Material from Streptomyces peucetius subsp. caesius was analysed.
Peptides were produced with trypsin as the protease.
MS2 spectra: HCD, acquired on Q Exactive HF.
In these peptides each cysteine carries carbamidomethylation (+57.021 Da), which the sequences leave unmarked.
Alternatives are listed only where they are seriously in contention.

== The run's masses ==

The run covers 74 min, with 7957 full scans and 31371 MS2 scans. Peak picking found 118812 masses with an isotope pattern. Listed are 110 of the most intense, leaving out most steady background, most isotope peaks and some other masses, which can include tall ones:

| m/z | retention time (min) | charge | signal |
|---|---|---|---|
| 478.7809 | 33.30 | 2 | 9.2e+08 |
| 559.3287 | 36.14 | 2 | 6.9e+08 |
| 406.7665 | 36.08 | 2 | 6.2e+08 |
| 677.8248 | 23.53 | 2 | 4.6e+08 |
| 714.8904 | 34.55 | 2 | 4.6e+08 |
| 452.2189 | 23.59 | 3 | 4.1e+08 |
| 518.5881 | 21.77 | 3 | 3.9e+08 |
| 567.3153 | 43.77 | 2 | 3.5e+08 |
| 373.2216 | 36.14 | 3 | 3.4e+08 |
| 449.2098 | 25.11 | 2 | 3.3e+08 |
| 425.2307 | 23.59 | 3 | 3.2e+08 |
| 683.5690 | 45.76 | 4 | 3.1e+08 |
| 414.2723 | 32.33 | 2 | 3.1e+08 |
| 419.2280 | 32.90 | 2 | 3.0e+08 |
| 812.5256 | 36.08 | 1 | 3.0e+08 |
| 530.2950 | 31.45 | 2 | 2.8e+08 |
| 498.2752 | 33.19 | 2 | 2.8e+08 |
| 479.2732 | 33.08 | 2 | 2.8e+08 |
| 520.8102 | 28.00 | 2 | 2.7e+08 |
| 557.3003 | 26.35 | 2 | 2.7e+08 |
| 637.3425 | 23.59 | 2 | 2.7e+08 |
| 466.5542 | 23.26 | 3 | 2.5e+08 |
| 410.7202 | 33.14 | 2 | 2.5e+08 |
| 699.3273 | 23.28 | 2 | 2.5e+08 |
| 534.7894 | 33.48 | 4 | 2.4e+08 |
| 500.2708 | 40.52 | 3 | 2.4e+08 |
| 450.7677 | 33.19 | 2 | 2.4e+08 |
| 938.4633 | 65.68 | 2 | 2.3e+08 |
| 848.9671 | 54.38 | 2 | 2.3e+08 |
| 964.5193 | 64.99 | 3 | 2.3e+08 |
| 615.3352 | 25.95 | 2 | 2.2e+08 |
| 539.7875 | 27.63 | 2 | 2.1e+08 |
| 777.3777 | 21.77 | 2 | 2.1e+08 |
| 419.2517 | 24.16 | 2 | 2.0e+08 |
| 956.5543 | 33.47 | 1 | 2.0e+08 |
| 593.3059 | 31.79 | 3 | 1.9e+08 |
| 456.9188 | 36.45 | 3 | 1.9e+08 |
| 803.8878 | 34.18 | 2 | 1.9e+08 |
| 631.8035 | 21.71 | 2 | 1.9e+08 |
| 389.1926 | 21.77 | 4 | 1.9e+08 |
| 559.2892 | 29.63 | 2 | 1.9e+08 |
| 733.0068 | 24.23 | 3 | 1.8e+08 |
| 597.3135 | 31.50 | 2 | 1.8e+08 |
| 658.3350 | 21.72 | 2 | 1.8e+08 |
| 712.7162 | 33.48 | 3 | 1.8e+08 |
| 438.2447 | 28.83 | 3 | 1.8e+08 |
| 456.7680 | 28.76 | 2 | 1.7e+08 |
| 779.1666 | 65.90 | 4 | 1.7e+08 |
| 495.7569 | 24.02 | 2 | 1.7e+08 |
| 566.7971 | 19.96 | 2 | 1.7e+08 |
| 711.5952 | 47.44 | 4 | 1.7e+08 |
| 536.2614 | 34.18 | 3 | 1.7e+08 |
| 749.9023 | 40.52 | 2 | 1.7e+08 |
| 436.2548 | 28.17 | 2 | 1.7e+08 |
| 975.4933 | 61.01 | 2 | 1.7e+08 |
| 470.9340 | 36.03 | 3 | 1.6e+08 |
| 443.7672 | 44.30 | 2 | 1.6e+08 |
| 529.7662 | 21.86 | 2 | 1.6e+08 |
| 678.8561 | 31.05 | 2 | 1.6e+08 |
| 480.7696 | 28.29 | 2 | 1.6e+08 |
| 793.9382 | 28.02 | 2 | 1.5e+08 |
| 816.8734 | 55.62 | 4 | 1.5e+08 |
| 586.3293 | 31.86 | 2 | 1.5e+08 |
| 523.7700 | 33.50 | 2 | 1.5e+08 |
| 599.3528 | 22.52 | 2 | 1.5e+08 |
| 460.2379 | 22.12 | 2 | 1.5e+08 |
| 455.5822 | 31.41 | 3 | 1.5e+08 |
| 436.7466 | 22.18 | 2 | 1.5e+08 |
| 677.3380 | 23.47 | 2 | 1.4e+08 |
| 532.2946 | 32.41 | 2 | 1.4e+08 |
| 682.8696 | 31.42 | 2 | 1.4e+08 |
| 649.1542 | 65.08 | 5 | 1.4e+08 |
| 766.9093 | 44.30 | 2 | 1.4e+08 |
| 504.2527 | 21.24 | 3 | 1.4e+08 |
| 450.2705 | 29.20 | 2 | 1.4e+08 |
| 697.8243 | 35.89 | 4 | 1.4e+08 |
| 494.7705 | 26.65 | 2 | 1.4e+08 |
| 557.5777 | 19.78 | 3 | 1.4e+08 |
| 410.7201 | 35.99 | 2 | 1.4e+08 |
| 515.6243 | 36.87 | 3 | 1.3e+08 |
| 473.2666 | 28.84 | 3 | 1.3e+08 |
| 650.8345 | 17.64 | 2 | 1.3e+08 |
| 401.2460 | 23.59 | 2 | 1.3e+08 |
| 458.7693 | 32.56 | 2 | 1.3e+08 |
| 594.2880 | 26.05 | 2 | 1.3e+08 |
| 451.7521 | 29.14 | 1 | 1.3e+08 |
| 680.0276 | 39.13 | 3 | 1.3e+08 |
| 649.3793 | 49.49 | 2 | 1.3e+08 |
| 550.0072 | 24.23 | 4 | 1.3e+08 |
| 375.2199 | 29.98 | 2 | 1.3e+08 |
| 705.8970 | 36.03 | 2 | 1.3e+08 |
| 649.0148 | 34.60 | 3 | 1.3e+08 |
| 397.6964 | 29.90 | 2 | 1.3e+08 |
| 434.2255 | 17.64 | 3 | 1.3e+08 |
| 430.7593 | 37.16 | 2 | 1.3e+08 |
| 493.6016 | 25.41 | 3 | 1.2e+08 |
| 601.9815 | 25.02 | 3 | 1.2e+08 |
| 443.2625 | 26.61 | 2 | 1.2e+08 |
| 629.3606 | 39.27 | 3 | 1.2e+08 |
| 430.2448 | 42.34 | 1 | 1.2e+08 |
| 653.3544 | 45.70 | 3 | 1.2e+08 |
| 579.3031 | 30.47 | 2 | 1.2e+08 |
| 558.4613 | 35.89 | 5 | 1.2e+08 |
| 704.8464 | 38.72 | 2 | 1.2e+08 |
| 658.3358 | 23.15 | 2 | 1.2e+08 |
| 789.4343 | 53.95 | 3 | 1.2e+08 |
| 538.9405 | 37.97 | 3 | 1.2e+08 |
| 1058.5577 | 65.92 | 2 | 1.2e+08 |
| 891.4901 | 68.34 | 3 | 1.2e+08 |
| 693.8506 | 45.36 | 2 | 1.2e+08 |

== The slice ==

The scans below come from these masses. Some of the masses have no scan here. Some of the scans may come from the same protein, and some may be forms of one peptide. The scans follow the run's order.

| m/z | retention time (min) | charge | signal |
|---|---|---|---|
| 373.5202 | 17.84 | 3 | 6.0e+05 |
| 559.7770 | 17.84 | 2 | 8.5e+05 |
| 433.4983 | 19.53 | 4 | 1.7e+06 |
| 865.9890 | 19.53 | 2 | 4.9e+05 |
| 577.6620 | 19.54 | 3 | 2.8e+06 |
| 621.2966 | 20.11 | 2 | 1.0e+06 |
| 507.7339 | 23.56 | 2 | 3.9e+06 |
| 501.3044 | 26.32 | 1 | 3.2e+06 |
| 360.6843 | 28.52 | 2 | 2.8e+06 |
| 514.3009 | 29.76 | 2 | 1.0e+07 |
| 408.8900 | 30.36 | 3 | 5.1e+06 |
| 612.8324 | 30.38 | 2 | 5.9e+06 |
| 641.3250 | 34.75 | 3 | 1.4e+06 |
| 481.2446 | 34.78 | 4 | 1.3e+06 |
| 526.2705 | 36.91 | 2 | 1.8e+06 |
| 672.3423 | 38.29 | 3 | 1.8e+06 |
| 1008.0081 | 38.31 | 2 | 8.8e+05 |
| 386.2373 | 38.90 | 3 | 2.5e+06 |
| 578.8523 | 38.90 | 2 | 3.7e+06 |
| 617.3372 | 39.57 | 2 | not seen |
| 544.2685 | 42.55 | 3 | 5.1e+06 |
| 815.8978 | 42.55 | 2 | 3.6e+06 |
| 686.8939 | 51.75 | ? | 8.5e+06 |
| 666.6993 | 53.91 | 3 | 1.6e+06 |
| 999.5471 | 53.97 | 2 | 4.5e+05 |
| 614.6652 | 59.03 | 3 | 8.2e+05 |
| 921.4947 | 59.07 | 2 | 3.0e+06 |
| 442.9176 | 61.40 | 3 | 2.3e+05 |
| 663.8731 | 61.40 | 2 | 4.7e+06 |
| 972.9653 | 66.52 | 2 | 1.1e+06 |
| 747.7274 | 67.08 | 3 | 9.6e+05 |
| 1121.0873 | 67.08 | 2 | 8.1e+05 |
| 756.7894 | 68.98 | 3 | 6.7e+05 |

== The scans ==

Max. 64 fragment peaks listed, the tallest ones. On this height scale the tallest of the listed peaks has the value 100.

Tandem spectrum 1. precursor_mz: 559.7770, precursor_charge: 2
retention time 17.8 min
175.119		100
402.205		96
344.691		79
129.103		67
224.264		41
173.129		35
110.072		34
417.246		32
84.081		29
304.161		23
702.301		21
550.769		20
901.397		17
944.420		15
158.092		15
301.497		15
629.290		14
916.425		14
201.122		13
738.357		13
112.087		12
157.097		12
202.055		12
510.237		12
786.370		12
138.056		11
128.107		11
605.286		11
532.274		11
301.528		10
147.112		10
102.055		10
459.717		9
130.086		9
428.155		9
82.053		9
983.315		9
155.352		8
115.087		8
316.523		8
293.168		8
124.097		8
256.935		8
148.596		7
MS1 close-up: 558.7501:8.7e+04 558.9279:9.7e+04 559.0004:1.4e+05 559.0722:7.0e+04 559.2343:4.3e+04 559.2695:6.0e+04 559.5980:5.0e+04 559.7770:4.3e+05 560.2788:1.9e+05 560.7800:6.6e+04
Peak identities: y1 175.119, y2 304.161, y3 417.246, y4 532.274, y5 2+ 344.691, y6 2+ 402.205, y7 2+ 459.717, y8 2+ 510.237, b2 201.122, b6 702.301, b8 944.420, y1-NH3 158.092, y6-NH3 786.370, y7-NH3 901.397, a2 173.129, precursor-H2O 2+ 550.769, imm. E 102.055, imm. R-NH3 112.087
Call: VTDDRDLER - 99%

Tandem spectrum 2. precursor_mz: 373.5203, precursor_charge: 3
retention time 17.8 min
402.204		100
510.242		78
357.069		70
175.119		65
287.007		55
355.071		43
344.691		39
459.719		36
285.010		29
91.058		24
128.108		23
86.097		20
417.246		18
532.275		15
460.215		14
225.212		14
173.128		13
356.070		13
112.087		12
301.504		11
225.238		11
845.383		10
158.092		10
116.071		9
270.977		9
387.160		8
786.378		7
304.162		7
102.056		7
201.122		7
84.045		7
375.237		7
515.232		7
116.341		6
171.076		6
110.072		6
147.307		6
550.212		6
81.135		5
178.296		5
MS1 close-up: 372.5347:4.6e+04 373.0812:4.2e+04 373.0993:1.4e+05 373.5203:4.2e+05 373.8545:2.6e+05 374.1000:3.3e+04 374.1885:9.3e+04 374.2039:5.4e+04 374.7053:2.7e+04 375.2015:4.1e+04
Same neutral mass as scan 1, in a different charge state and at about the same time. The peaks in common include scan 1's y1, y2, y3, y4, y5 2+, y6 2+, y7 2+ and y8 2+.
Peak identities: y1 175.119, y2 304.162, y3 417.246, y4 532.275, y5 2+ 344.691, y6 2+ 402.204, y7 2+ 459.719, y8 2+ 510.242, b2 201.122, y1-NH3 158.092, y6-NH3 786.378, a2 173.128, int DDR 387.160, imm. E-H2O 84.045, imm. L/I 86.097, imm. E 102.056, imm. R-NH3 112.087
Call: VTDDRDLER - 99%

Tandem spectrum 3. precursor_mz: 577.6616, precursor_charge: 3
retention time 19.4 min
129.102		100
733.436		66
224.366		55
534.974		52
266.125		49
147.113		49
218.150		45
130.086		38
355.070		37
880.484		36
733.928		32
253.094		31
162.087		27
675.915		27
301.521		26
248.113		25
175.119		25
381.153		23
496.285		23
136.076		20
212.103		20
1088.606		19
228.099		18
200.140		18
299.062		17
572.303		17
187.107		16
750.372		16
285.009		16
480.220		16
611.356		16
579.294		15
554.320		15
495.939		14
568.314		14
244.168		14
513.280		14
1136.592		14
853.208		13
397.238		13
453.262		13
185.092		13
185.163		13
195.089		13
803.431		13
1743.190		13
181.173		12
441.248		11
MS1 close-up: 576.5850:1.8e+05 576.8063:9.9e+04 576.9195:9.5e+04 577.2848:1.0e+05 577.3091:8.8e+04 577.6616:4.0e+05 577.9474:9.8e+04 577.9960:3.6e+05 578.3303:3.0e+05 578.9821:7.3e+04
Peak identities: y1 147.113, y2 218.150, y12 2+ 675.915, y13 2+ 733.436, y14 3+ 534.974, b3 266.125, b4 381.153, b5 480.220, b6 579.294, b10 1088.606, y1-H2O 129.102, y1-NH3 130.086, y2-H2O 200.140, b3-H2O 248.113, int KPNT 441.248
Call: AGHDVVRPQKPNTIAK - 90%
Protein: Threonine synthase (thrC, A0ABY6I7D7)

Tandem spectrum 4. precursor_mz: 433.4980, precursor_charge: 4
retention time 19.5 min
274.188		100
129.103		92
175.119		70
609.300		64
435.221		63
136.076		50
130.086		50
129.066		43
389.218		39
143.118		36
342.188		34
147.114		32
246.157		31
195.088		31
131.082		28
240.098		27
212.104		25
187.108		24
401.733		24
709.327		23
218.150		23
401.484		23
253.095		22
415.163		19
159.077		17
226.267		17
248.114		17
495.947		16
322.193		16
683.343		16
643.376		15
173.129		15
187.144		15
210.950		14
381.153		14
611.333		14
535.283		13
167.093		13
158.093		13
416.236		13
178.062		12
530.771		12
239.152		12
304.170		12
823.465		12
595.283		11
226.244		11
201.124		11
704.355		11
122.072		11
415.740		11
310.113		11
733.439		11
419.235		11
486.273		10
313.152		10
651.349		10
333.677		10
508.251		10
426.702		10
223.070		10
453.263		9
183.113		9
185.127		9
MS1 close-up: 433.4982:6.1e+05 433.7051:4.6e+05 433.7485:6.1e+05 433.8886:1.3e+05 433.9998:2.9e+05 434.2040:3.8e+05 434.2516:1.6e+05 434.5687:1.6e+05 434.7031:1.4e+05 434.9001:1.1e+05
Same neutral mass as scan 3, at another charge and at about the same time. The peaks in common include that scan's b4, y1 and y2.
Peak identities: y1 147.114, y2 218.150, y6 643.376, y6 2+ 322.193, y14 4+ 401.484, y15 4+ 415.740, b2 129.066, b4 381.153, y1-H2O 129.103, y1-NH3 130.086, y2-NH3 201.124, b3-H2O 248.114, y14 4+ isotope 401.733
Call: AGHDVVRPQKPNTIAK - 90%
Protein: Threonine synthase (thrC, A0ABY6I7D7)

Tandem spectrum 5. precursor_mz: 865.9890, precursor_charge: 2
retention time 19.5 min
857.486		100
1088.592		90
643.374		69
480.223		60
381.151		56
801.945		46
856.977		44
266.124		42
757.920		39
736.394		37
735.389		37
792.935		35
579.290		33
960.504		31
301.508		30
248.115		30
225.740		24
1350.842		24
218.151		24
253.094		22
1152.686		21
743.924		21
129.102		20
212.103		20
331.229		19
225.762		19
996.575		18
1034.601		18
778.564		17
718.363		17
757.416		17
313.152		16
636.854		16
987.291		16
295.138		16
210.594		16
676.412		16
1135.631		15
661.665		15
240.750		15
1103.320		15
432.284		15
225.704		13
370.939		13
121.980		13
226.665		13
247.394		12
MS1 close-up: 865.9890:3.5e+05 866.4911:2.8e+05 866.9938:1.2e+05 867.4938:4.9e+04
The same neutral mass as scan 3, at another charge and at about the same time. The peaks in common include that scan's b3, b4, b5, b6, b10 and y2.
Peak identities: y2 218.151, y3 331.229, y4 432.284, y6 643.374, y9 996.575, y10 1152.686, y12 1350.842, y14 2+ 801.945, b3 266.124, b4 381.151, b5 480.223, b6 579.290, b7 735.389, b9 960.504, b10 1088.592, b14 2+ 757.416, b15 2+ 792.935, y1-H2O 129.102, b3-H2O 248.115, b7-NH3 718.363, precursor-H2O 2+ 856.977, precursor-NH3 2+ 857.486, int PN 212.103, int HD 253.094, int PNT-H2O 295.138, int PNT 313.152
Call: AGHDVVRPQKPNTIAK - 99%
Protein: Threonine synthase (thrC, A0ABY6I7D7)

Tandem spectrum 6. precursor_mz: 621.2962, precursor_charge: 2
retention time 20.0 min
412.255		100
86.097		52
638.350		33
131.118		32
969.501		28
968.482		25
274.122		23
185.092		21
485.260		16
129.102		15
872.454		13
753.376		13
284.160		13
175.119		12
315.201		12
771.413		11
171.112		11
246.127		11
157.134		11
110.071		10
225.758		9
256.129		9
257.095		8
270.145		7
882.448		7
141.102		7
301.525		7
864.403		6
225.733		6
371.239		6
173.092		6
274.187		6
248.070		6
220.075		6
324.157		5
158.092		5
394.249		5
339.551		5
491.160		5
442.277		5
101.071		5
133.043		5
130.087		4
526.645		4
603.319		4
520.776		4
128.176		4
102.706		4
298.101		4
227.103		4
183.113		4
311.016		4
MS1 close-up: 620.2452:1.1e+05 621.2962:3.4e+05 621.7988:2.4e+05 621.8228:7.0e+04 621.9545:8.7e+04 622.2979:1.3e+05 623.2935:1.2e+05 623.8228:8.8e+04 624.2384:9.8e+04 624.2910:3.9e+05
Peak identities: y3 315.201, y4 412.255, y6 638.350, y7 753.376, b2 274.122, y1-H2O 129.102, y1-NH3 130.087, y8-NH3 864.403, a2 246.127, int CS-CO 220.075, int PE 227.103, int CS 248.070, int PEP 324.157, imm. L/I 86.097, imm. Q 101.071, imm. C(cam) 133.043
Call: ICSQDPEPPAK - 99%
Probable second peptide in the scan: TTAPTGGNTAPVR (2+), giving y1 175.119, y2 274.187, y3 371.239, y4 442.277, y8 771.413, y9 872.454

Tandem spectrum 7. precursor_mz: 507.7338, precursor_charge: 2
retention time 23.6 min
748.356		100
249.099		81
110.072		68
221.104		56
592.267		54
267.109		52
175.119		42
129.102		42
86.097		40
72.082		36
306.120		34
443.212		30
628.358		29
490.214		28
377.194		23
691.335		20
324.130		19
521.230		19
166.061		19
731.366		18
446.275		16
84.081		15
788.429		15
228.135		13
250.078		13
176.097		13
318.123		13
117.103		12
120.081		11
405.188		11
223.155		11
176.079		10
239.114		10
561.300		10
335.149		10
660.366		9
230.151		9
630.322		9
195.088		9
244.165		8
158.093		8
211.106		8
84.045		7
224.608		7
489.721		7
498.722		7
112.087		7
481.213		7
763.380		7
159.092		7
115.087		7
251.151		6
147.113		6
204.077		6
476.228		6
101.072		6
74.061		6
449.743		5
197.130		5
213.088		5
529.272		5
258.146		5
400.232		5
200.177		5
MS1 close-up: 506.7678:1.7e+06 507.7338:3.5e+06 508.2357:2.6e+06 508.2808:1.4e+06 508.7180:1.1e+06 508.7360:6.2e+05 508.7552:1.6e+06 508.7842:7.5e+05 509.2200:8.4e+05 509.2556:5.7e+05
Peak identities: y1 175.119, y2 335.149, y3 521.230, y4 592.267, y5 691.335, y6 748.356, y7 2+ 443.212, b2 267.109, b3 324.130, y1-NH3 158.093, y2-NH3 318.123, b2-H2O 249.099, b3-H2O 306.120, b4-H2O 405.188, b5-H2O 476.228, a2 239.114, precursor-H2O 2+ 498.722, int HG 195.088, int GVA 228.135, imm. V 72.082, imm. E-H2O 84.045, imm. H 110.072, imm. R-NH3 112.087, imm. W 159.092
Call: EHGVAWCR - 99%
Protein: Pyruvate dehydrogenase (Acetyl-transferring) E1 component subunit alpha (pdhA, A0ABY6IC87)

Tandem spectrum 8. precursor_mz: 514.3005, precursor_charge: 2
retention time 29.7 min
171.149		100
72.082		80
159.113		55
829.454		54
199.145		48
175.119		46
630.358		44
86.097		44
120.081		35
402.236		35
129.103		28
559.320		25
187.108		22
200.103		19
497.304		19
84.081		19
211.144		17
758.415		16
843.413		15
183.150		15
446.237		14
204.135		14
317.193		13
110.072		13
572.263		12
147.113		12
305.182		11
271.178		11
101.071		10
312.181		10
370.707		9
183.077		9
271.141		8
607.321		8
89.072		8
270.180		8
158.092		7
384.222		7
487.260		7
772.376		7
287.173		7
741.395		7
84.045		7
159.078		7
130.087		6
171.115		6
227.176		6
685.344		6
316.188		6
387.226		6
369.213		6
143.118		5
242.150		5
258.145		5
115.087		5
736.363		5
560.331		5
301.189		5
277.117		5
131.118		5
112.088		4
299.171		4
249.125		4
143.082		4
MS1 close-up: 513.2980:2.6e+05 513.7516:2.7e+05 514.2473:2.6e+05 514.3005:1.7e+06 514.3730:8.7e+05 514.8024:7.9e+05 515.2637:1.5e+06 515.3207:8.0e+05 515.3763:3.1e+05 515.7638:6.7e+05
Peak identities: y1 175.119, y3 317.193, y4 446.237, y5 559.320, y6 630.358, y7 758.415, y8 829.454, b2 199.145, b3 270.180, y1-NH3 158.092, y7-NH3 741.395, y7-H2O 2+ 370.707, a2 171.149, int AA-CO 115.087, int AA 143.082, int VA-CO 143.118, int VA 171.115, int AQ 200.103, int AQA 271.141, int VAQ 299.171, int AQAL 384.222, imm. V 72.082, imm. E-H2O 84.045, imm. L/I 86.097, imm. Q 101.071, imm. R-NH3 112.088
Call: VVAQALEAAR - 70%; or VVAQAIEAAR - 25%
Protein: Threonine synthase (thrC, A0ABY6I7D7)

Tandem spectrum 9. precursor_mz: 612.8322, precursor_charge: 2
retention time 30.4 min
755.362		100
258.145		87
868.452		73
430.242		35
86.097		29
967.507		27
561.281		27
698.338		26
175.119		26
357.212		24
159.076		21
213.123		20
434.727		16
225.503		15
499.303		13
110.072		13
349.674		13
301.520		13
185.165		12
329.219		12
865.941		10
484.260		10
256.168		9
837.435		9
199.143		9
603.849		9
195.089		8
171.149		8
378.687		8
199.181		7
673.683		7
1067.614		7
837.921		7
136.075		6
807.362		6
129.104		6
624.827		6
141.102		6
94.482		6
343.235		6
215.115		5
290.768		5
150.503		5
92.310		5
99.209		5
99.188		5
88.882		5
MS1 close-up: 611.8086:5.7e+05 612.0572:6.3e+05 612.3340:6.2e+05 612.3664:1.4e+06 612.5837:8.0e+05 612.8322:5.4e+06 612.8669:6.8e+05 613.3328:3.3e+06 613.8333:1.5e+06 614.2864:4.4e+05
Peak identities: y1 175.119, y4 430.242, y5 561.281, y6 698.338, y6 2+ 349.674, y7 755.362, y8 868.452, y8 2+ 434.727, y9 967.507, y9 2+ 484.260, b2 159.076, b3 258.145, b4 357.212, a4 329.219, int VV-CO 171.149, int GH 195.089, int VV 199.143, int GVV 256.168, imm. L/I 86.097, imm. H 110.072
Call: TGVVIGHMGPTR - 99%

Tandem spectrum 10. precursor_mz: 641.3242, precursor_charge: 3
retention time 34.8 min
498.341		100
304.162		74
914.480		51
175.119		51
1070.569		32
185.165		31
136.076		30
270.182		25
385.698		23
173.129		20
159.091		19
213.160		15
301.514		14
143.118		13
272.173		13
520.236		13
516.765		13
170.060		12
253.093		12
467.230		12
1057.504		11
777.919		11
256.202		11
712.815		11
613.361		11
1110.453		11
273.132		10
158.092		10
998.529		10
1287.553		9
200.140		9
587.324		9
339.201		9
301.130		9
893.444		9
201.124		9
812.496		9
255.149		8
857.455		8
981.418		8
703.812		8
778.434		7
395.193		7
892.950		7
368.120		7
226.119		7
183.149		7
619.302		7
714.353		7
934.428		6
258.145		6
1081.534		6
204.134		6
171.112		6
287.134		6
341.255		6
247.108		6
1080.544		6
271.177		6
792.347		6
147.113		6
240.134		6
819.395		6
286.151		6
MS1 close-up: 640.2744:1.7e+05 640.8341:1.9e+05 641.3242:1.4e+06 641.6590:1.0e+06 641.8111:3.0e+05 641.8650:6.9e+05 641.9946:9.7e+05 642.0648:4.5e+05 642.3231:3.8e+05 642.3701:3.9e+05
Peak identities: y1 175.119, y4 498.341, y5 613.361, y7 812.496, y13 2+ 777.919, y15 2+ 892.950, b2 253.093, b3 368.120, b8 981.418, b9 1110.453, b12 2+ 712.815, y1-NH3 158.092, y2-NH3 271.177, b12-H2O 2+ 703.812, imm. W 159.091, y15 2+ isotope 893.444
Call: HDDERAAWEAKDPILR - 99%
Protein: Pyruvate dehydrogenase (Acetyl-transferring) E1 component subunit alpha (pdhA, A0ABY6IC87)
Probable second peptide in the scan: VIGVGGGGVNAINR (2+), giving b2 213.160, b3 270.182, y5 587.324, y9 857.455, y10 914.480, y12 1070.569

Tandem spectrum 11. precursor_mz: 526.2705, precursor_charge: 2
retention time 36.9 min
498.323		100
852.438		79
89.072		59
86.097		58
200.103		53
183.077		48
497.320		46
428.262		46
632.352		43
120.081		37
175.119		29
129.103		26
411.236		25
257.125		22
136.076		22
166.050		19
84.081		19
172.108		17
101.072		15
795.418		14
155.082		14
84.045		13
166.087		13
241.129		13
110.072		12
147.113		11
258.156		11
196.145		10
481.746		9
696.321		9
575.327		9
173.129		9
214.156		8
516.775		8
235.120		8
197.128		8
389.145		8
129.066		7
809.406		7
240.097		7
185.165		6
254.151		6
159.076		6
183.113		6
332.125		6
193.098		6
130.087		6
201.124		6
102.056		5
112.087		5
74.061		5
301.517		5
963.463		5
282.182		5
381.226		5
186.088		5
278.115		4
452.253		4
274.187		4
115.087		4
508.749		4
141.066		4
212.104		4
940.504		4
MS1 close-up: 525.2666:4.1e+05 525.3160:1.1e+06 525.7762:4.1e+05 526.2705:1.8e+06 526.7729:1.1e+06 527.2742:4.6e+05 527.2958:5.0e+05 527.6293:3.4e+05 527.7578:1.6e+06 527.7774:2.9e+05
Peak identities: y1 175.119, y2 274.187, y4 428.262, y5 575.327, y6 632.352, y7 795.418, y8 852.438, b2 200.103, b3 257.125, y4-NH3 411.236, y9-NH3 963.463, b2-NH3 183.077, b3-NH3 240.097, a2 172.108, int PG 155.082, int QG 186.088, int PGV 254.151, int GYG 278.115, imm. Q-NH3 84.045, imm. Q 101.072, imm. R-NH3 112.087, imm. F 120.081, imm. Y 136.076
Call: AQGYGFPGVR - 99%
Protein: Pyruvate dehydrogenase (Acetyl-transferring) E1 component subunit alpha (pdhA, A0ABY6IC87)

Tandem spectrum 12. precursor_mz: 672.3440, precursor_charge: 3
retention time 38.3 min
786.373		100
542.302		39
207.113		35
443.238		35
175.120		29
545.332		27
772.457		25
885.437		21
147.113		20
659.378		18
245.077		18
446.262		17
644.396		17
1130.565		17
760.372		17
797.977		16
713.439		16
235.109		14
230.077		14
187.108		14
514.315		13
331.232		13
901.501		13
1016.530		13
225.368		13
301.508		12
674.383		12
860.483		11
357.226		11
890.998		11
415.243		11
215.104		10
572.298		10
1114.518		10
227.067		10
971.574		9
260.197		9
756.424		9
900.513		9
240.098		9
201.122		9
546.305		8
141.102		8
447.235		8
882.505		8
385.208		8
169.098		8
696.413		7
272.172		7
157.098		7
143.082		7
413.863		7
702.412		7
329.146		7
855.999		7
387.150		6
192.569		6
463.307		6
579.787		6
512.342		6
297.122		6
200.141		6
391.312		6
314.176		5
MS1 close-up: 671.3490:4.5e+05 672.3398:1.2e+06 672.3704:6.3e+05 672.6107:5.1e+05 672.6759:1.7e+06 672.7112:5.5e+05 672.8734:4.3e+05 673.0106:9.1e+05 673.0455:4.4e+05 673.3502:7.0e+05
Peak identities: y1 147.113, y2 260.197, y3 331.232, y4 446.262, y5 545.332, y6 644.396, y7 772.457, y8 901.501, y9 1016.530, y10 1130.565, b5 443.238, b6 542.302, b8 786.373, b9 885.437, b11 1114.518, a5 415.243, int DV-CO 187.108, int DV 215.104, int ED-H2O 227.067, int ND 230.077, int ED 245.077, int DVN 329.146, int VVDA 385.208
Call: RTGGAVEDVNDEQVVDAIK - 99%
Protein: Threonine synthase (thrC, A0ABY6I7D7)

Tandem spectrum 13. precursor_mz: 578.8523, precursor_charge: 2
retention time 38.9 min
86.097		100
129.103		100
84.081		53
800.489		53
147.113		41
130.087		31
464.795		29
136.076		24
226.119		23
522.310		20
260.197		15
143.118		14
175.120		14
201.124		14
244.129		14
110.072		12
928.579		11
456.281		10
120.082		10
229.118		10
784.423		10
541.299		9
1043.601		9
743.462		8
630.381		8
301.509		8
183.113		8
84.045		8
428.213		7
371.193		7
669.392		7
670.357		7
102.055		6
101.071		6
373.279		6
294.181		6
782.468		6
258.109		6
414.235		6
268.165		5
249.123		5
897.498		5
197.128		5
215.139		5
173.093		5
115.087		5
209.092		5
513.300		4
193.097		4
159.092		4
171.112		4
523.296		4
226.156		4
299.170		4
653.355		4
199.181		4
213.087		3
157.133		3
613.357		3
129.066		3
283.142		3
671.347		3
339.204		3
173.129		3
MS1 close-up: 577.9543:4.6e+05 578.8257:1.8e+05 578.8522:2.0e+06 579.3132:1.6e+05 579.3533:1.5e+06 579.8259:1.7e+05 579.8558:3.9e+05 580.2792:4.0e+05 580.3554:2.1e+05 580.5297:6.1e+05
Peak identities: y1 147.113, y2 260.197, y3 373.279, y5 630.381, y6 743.462, y7 800.489, y8 928.579, y8 2+ 464.795, y9 1043.601, y9 2+ 522.310, b2 229.118, b4 414.235, b7 784.423, b8 897.498, y1-H2O 129.103, y1-NH3 130.087, y5-NH3 613.357, y7-H2O 782.468, y8-NH3 2+ 456.281, y9-H2O 2+ 513.300, b3-H2O 339.204, a2 201.124, int GL-CO 143.118, int GL 171.112, int DK 244.129, int QE 258.109, int GLQ 299.170, int LQE 371.193, int GLQE 428.213, imm. E-H2O 84.045, imm. K-NH3 84.081, imm. L/I 86.097, imm. Q 101.071, imm. E 102.055
Call: IDKGLQELIK - 99%
Protein: Threonine synthase (thrC, A0ABY6I7D7)

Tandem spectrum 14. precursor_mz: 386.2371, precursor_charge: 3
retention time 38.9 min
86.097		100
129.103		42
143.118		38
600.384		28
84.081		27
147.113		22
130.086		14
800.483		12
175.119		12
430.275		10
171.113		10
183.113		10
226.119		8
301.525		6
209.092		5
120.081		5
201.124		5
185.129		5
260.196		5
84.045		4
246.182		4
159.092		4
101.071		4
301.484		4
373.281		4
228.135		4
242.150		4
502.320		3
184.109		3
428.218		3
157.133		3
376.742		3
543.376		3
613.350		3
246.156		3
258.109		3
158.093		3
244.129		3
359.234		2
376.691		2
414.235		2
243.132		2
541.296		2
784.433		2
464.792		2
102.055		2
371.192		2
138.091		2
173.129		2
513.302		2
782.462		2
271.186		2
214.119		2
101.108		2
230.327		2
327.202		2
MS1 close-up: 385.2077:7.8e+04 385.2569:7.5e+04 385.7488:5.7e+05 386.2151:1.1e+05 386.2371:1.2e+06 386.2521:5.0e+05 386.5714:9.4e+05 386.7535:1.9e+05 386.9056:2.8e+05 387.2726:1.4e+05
Same neutral mass as scan 13, in a different charge state and at about the same time. Shared peaks include that scan's b4, b7, y1, y2, y3, y7 and y8 2+.
Peak identities: y1 147.113, y2 260.196, y3 373.281, y4 502.320, y7 800.483, y8 2+ 464.792, b4 414.235, b7 784.433, y1-H2O 129.103, y1-NH3 130.086, y5-NH3 613.350, y7-H2O 782.462, y9-H2O 2+ 513.302, a2 201.124, int LQE 371.192, imm. E-H2O 84.045, imm. K-NH3 84.081, imm. L/I 86.097, imm. Q 101.071, imm. K 101.108, imm. E 102.055
Call: IDKGLQELIK - 99%
Protein: Threonine synthase (thrC, A0ABY6I7D7)

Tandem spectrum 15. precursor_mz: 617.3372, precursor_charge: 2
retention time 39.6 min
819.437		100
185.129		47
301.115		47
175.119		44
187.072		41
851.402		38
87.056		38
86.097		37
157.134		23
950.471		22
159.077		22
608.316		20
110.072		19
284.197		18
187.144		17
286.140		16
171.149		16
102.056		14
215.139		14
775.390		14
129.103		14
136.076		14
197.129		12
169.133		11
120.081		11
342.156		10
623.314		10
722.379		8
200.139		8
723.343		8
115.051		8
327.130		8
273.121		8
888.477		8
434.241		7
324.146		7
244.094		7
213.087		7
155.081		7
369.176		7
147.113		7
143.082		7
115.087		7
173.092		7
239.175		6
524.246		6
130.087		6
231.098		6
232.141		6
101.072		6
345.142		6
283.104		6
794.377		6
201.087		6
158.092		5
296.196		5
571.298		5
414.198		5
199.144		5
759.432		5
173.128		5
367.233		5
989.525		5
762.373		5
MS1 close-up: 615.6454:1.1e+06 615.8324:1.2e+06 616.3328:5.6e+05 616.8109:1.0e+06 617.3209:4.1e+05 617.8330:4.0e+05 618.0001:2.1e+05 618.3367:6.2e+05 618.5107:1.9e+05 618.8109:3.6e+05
Peak identities: y1 175.119, y6 608.316, y7 723.343, y8 794.377, y9 851.402, y10 950.471, b2 185.129, b3 284.197, y1-NH3 158.092, a2 157.134, int GAD 244.094, int GADG 301.115, imm. L/I 86.097, imm. F 120.081
Call: ALVVGADGSFAAR - 99%

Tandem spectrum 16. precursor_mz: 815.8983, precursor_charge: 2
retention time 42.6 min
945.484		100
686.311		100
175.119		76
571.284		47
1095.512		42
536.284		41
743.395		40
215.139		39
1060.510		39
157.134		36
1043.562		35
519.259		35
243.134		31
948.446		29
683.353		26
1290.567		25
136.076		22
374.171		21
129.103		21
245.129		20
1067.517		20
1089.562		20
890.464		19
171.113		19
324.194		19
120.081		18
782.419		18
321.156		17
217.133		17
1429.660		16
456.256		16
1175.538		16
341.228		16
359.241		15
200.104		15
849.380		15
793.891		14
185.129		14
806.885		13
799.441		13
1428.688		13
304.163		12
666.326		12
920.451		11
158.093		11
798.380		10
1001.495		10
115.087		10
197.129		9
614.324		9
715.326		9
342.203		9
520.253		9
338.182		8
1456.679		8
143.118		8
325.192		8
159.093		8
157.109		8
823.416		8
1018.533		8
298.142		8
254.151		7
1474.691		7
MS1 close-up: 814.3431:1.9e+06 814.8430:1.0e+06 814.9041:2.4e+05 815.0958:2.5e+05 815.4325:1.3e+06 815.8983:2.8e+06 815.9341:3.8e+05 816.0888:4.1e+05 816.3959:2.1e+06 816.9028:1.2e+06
Peak identities: y1 175.119, y2 338.182, y4 536.284, y5 683.353, y6 782.419, y7 945.484, y8 1060.510, y9 1175.538, y10 1290.567, b2 185.129, b3 341.228, b4 456.256, b5 571.284, b6 686.311, b7 849.380, b8 948.446, b9 1095.512, b12 1456.679, y1-H2O 157.109, y1-NH3 158.093, y2-NH3 321.156, y4-NH3 519.259, y5-NH3 666.326, y11-NH3 2+ 715.326, a2 157.134, a8 920.451, a9 1067.517, a12 1428.688, precursor-H2O 2+ 806.885, int FP-CO 217.133, int FP 245.129, imm. F 120.081, imm. Y 136.076
Call: ALRDDDYVFPTYR - 99%
Protein: Pyruvate dehydrogenase (Acetyl-transferring) E1 component subunit alpha (pdhA, A0ABY6IC87)
Probable second peptide in the scan: EIVAQAQFPAEVAEK (2+), giving b2 243.134, b3 342.203, y7 743.395, y8 890.464, y10 1089.562

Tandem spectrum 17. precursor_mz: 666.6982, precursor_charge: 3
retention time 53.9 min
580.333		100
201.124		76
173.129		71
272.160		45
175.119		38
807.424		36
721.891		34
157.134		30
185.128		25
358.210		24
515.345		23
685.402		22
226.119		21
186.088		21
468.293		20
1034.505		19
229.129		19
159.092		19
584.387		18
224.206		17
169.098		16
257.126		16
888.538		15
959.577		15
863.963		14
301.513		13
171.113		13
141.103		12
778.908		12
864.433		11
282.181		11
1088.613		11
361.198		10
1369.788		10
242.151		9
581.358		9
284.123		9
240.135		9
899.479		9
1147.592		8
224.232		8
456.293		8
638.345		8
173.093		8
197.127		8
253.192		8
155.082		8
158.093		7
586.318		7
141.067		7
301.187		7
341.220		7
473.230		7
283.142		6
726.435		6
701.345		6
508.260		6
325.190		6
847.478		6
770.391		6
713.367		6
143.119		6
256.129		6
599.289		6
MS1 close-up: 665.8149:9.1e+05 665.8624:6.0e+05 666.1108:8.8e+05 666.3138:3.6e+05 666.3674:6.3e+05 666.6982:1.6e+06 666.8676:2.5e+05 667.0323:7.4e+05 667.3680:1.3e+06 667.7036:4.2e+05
Peak identities: y1 175.119, y4 515.345, y10 2+ 580.333, y13 2+ 721.891, y14 2+ 778.908, y15 2+ 807.424, y16 2+ 863.963, y17 2+ 899.479, b2 201.124, b3 272.160, y1-NH3 158.093, a2 173.129, int PA-CO 141.103, int IG-CO 143.119, int GP 155.082, int LA-CO 157.134, int PA 169.098, int IG 171.113, int LA 185.128, int AIG 242.151, int NPA 283.142, int PAD 284.123
Call: SLAIGNPADGPYVLDIARR - 90%
Protein: Threonine synthase (thrC, A0ABY6I7D7)

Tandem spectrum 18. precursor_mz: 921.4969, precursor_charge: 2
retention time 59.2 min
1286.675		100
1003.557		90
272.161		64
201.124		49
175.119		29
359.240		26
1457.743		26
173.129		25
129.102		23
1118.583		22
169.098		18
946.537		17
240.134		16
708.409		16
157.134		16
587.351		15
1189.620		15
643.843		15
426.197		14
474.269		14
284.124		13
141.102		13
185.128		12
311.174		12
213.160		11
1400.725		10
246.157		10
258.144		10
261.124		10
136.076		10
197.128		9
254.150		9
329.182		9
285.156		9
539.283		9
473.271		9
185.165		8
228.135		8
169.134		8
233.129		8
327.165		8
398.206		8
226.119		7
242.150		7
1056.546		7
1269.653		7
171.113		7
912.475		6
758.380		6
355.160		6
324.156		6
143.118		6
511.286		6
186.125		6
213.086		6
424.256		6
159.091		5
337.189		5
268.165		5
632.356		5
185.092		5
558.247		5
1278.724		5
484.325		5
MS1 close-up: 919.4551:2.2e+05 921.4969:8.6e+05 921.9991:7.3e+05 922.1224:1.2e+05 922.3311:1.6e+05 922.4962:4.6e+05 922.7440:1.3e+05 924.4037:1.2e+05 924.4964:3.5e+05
Compared with scan 17, the neutral mass is about 156.09 Da lighter. Shared peaks include that scan's b2, b3 and y1. Shifted by that mass, divided by the ion's charge: scan 17's y13 2+ to 643.843 (y12 2+ here).
Peak identities: y1 175.119, y2 246.157, y3 359.240, y4 474.269, y5 587.351, y8 946.537, y9 1003.557, y10 1118.583, y11 1189.620, y12 1286.675, y12 2+ 643.843, y13 1400.725, y14 1457.743, b2 201.124, b3 272.161, y12-NH3 1269.653, b3-H2O 254.150, b5-H2O 424.256, b6-NH3 539.283, a2 173.129, int PA-CO 141.102, int IG-CO 143.118, int LA-CO 157.134, int PA 169.098, int IG 171.113, int LA 185.128, int VL-CO 185.165, int VL 213.160, int PY-CO 233.129, int AIG 242.150, int PY 261.124, int PAD 284.124, int IGN 285.156, imm. Y 136.076
Call: SLAIGNPADGPYVLDIAR - 99%
Protein: Threonine synthase (thrC, A0ABY6I7D7)

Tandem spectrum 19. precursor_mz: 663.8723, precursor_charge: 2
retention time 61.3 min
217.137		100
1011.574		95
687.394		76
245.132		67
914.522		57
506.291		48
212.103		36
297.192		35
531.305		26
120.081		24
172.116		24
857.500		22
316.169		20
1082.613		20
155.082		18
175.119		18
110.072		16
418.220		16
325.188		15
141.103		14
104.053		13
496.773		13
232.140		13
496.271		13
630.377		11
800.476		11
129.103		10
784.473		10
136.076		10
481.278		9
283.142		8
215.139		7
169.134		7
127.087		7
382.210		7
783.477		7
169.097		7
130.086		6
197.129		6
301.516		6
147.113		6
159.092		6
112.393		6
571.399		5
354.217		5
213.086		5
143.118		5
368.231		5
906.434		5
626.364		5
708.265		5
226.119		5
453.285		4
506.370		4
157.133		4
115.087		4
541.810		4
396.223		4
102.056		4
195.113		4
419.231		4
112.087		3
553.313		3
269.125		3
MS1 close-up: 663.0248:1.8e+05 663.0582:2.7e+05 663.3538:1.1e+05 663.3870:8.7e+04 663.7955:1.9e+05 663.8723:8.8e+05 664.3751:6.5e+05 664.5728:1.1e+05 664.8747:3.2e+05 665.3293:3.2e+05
Peak identities: y1 175.119, y2 232.140, y3 418.220, y4 531.305, y5 630.377, y6 687.394, y7 800.476, y8 857.500, y9 914.522, y10 1011.574, y10 2+ 506.291, y11 1082.613, y11 2+ 541.810, b2 245.132, b3 316.169, a2 217.137, int PG-CO 127.087, int AP-CO 141.103, int PG 155.082, int AP 169.097, int PGG 212.103, int APG 226.119, int APGG 283.142, int PGGI 325.188, int PGGIG 382.210, int PGGIGV 481.278, imm. M 104.053, imm. R-NH3 112.087, imm. W 159.092
Call: MLAPGGIGVLWGR - 99%

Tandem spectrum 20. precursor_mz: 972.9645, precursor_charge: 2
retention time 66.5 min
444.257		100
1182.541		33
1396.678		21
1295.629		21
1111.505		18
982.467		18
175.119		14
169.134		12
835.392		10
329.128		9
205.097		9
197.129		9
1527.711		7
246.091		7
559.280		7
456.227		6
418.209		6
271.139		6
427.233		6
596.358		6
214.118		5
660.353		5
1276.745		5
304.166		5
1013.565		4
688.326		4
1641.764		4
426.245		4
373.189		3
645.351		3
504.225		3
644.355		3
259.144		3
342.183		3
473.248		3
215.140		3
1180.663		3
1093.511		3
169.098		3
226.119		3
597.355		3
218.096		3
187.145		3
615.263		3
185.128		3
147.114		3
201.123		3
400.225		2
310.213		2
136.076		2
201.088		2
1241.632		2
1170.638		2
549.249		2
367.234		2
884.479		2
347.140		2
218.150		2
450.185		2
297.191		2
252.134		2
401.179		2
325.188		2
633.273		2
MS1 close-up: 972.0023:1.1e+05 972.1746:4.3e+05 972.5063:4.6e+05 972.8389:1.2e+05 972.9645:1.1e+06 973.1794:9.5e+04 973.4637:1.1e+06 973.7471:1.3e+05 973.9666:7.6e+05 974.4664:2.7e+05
Peak identities: y1 175.119, y4 444.257, y5 559.280, y6 688.326, y7 835.392, y8 982.467, y9 1111.505, y10 1182.541, y11 1295.629, y12 1396.678, y13 1527.711, y14 1641.764, b2 205.097, b3 304.166, b4 418.209, b5 549.249, y4-H2O 426.245, y4-NH3 427.233, b4-NH3 401.179, b6-NH3 633.273, b10-NH3 1093.511, int LA 185.128, int TL-CO 187.145, int TL-H2O 197.129, int AE 201.088, int VN 214.118, int TL 215.140, int NM-CO 218.096, int NM 246.091, int GVN 271.139, int NMT-H2O 329.128, int NMT 347.140
Call: FGVNMTLAEFFEDPTAR - 99%

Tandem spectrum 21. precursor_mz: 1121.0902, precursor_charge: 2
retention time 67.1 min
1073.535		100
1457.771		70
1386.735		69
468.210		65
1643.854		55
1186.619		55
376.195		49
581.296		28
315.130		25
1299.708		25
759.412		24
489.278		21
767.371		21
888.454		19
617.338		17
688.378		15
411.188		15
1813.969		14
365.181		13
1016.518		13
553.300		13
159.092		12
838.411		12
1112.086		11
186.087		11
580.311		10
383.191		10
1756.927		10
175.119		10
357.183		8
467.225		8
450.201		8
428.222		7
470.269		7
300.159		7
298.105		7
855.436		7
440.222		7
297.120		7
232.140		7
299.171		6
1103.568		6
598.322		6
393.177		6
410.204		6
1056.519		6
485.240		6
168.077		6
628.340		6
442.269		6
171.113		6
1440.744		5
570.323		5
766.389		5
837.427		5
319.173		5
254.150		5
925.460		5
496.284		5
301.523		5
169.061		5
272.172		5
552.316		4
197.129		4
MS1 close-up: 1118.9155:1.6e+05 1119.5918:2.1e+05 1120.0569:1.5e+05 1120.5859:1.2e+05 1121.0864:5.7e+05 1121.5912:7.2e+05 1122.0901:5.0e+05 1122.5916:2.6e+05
Peak identities: y1 175.119, y2 232.140, y3 319.173, y4 376.195, y5 489.278, y6 617.338, y7 688.378, y8 759.412, y9 888.454, y10 1016.518, y11 1073.535, y12 1186.619, y13 1299.708, y14 1386.735, y15 1457.771, y16 1643.854, y17 1756.927, y18 1813.969, b2 186.087, b3 315.130, b5 485.240, b6 598.322, b8 855.436, y11-NH3 1056.519, y15-NH3 1440.744, b2-H2O 168.077, b2-NH3 169.061, b3-H2O 297.120, b3-NH3 298.105, b4-H2O 410.204, b4-NH3 411.188, b5-H2O 467.225, b5-NH3 468.210, b6-H2O 580.311, b6-NH3 581.296, b7-H2O 766.389, b7-NH3 767.371, b8-H2O 837.427, b8-NH3 838.411, a6 570.323, precursor-H2O 2+ 1112.086, int LG 171.113, int LGQ 299.171, imm. W 159.092
Call: QGELGLWASLLGQEAAQIGSGR - 99%
Protein: Pyruvate dehydrogenase (Acetyl-transferring) E1 component subunit alpha (pdhA, A0ABY6IC87)

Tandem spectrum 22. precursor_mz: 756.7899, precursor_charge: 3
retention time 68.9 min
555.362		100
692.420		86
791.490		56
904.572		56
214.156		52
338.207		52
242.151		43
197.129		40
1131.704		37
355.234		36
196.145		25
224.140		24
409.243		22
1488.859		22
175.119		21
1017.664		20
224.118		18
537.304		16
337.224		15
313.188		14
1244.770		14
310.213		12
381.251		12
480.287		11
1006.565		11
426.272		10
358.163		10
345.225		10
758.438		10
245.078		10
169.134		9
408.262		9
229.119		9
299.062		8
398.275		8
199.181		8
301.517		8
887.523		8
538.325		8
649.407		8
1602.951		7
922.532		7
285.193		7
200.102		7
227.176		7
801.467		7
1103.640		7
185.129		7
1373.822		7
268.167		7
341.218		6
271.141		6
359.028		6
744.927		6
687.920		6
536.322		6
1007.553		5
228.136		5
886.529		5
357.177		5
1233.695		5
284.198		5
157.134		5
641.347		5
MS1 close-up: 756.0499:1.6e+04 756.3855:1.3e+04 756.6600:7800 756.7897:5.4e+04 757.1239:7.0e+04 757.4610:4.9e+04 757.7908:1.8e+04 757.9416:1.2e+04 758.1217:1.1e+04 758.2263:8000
Peak identities: y1 175.119, y3 345.225, y5 555.362, y6 692.420, y7 791.490, y8 904.572, y9 1017.664, y10 1131.704, y12 1373.822, y13 1488.859, y13 2+ 744.927, y14 2+ 801.467, y16 2+ 886.529, b2 242.151, b3 355.234, b4 426.272, b2-H2O 224.140, b3-H2O 337.224, b3-NH3 338.207, b4-H2O 408.262, b4-NH3 409.243, b5-NH3 480.287, b6-H2O 536.322, b6-NH3 537.304, b7-H2O 649.407, b10-H2O 1006.565, b10-NH3 1007.553, b12-H2O 1233.695, a2 214.156, a4 398.275, int LA-CO 157.134, int LA 185.129, int LL-CO 199.181, int AAG 200.102, int LL 227.176, int LN 228.136, int LD 229.119, int DE 245.078, int GLL 284.198, int LAAG 313.188, int LNL 341.218, int ELN 357.177, int LDE 358.163, int PIAV 381.251
Call: QLLAAGLLDELNLLVHPIAVR - 99%

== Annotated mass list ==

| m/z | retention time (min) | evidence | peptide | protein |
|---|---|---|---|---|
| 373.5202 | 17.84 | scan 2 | VTDDRDLER | - |
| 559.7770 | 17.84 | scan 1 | VTDDRDLER | - |
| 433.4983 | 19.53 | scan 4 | AGHDVVRPQKPNTIAK | thrC |
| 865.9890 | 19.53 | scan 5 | AGHDVVRPQKPNTIAK | thrC |
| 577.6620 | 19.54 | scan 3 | AGHDVVRPQKPNTIAK | thrC |
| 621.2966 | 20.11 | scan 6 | ICSQDPEPPAK | - |
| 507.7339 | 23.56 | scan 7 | EHGVAWCR | pdhA |
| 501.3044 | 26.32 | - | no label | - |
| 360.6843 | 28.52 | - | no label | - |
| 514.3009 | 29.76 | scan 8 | VVAQALEAAR (I or L uncertain) | thrC |
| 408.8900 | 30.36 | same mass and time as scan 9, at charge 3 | TGVVIGHMGPTR | - |
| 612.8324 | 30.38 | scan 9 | TGVVIGHMGPTR | - |
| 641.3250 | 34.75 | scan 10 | HDDERAAWEAKDPILR | pdhA |
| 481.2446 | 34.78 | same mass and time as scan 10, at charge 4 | HDDERAAWEAKDPILR | pdhA |
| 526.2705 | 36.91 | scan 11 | AQGYGFPGVR | pdhA |
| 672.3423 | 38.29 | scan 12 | RTGGAVEDVNDEQVVDAIK | thrC |
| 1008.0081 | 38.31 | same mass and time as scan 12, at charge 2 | RTGGAVEDVNDEQVVDAIK | thrC |
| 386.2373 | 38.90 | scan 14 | IDKGLQELIK | thrC |
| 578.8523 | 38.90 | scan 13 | IDKGLQELIK | thrC |
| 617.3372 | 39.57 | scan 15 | ALVVGADGSFAAR | - |
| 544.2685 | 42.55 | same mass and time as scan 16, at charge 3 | ALRDDDYVFPTYR | pdhA |
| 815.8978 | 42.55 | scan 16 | ALRDDDYVFPTYR | pdhA |
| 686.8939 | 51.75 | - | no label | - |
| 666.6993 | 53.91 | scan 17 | SLAIGNPADGPYVLDIARR | thrC |
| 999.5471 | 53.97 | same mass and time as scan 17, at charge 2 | SLAIGNPADGPYVLDIARR | thrC |
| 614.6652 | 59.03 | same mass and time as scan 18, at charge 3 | SLAIGNPADGPYVLDIAR | thrC |
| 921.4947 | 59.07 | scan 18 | SLAIGNPADGPYVLDIAR | thrC |
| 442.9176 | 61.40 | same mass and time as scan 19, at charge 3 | MLAPGGIGVLWGR | - |
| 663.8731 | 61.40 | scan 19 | MLAPGGIGVLWGR | - |
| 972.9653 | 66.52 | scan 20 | FGVNMTLAEFFEDPTAR | - |
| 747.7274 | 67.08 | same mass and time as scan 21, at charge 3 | QGELGLWASLLGQEAAQIGSGR | pdhA |
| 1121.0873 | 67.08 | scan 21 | QGELGLWASLLGQEAAQIGSGR | pdhA |
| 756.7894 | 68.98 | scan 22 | QLLAAGLLDELNLLVHPIAVR | - |

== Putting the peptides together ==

- Scans 3, 4, 5, 8, 12, 13, 14, 17 and 18: 6 peptides of Threonine synthase (thrC, A0ABY6I7D7). These scans cover residues 140-149, 275-284 and 312-364 of its 439 residues.
- Scans 7, 10, 11, 16 and 21: 5 peptides of Pyruvate dehydrogenase (Acetyl-transferring) E1 component subunit alpha (pdhA, A0ABY6IC87). These scans cover residues 80-122, 233-242 and 292-307 of its 383 residues.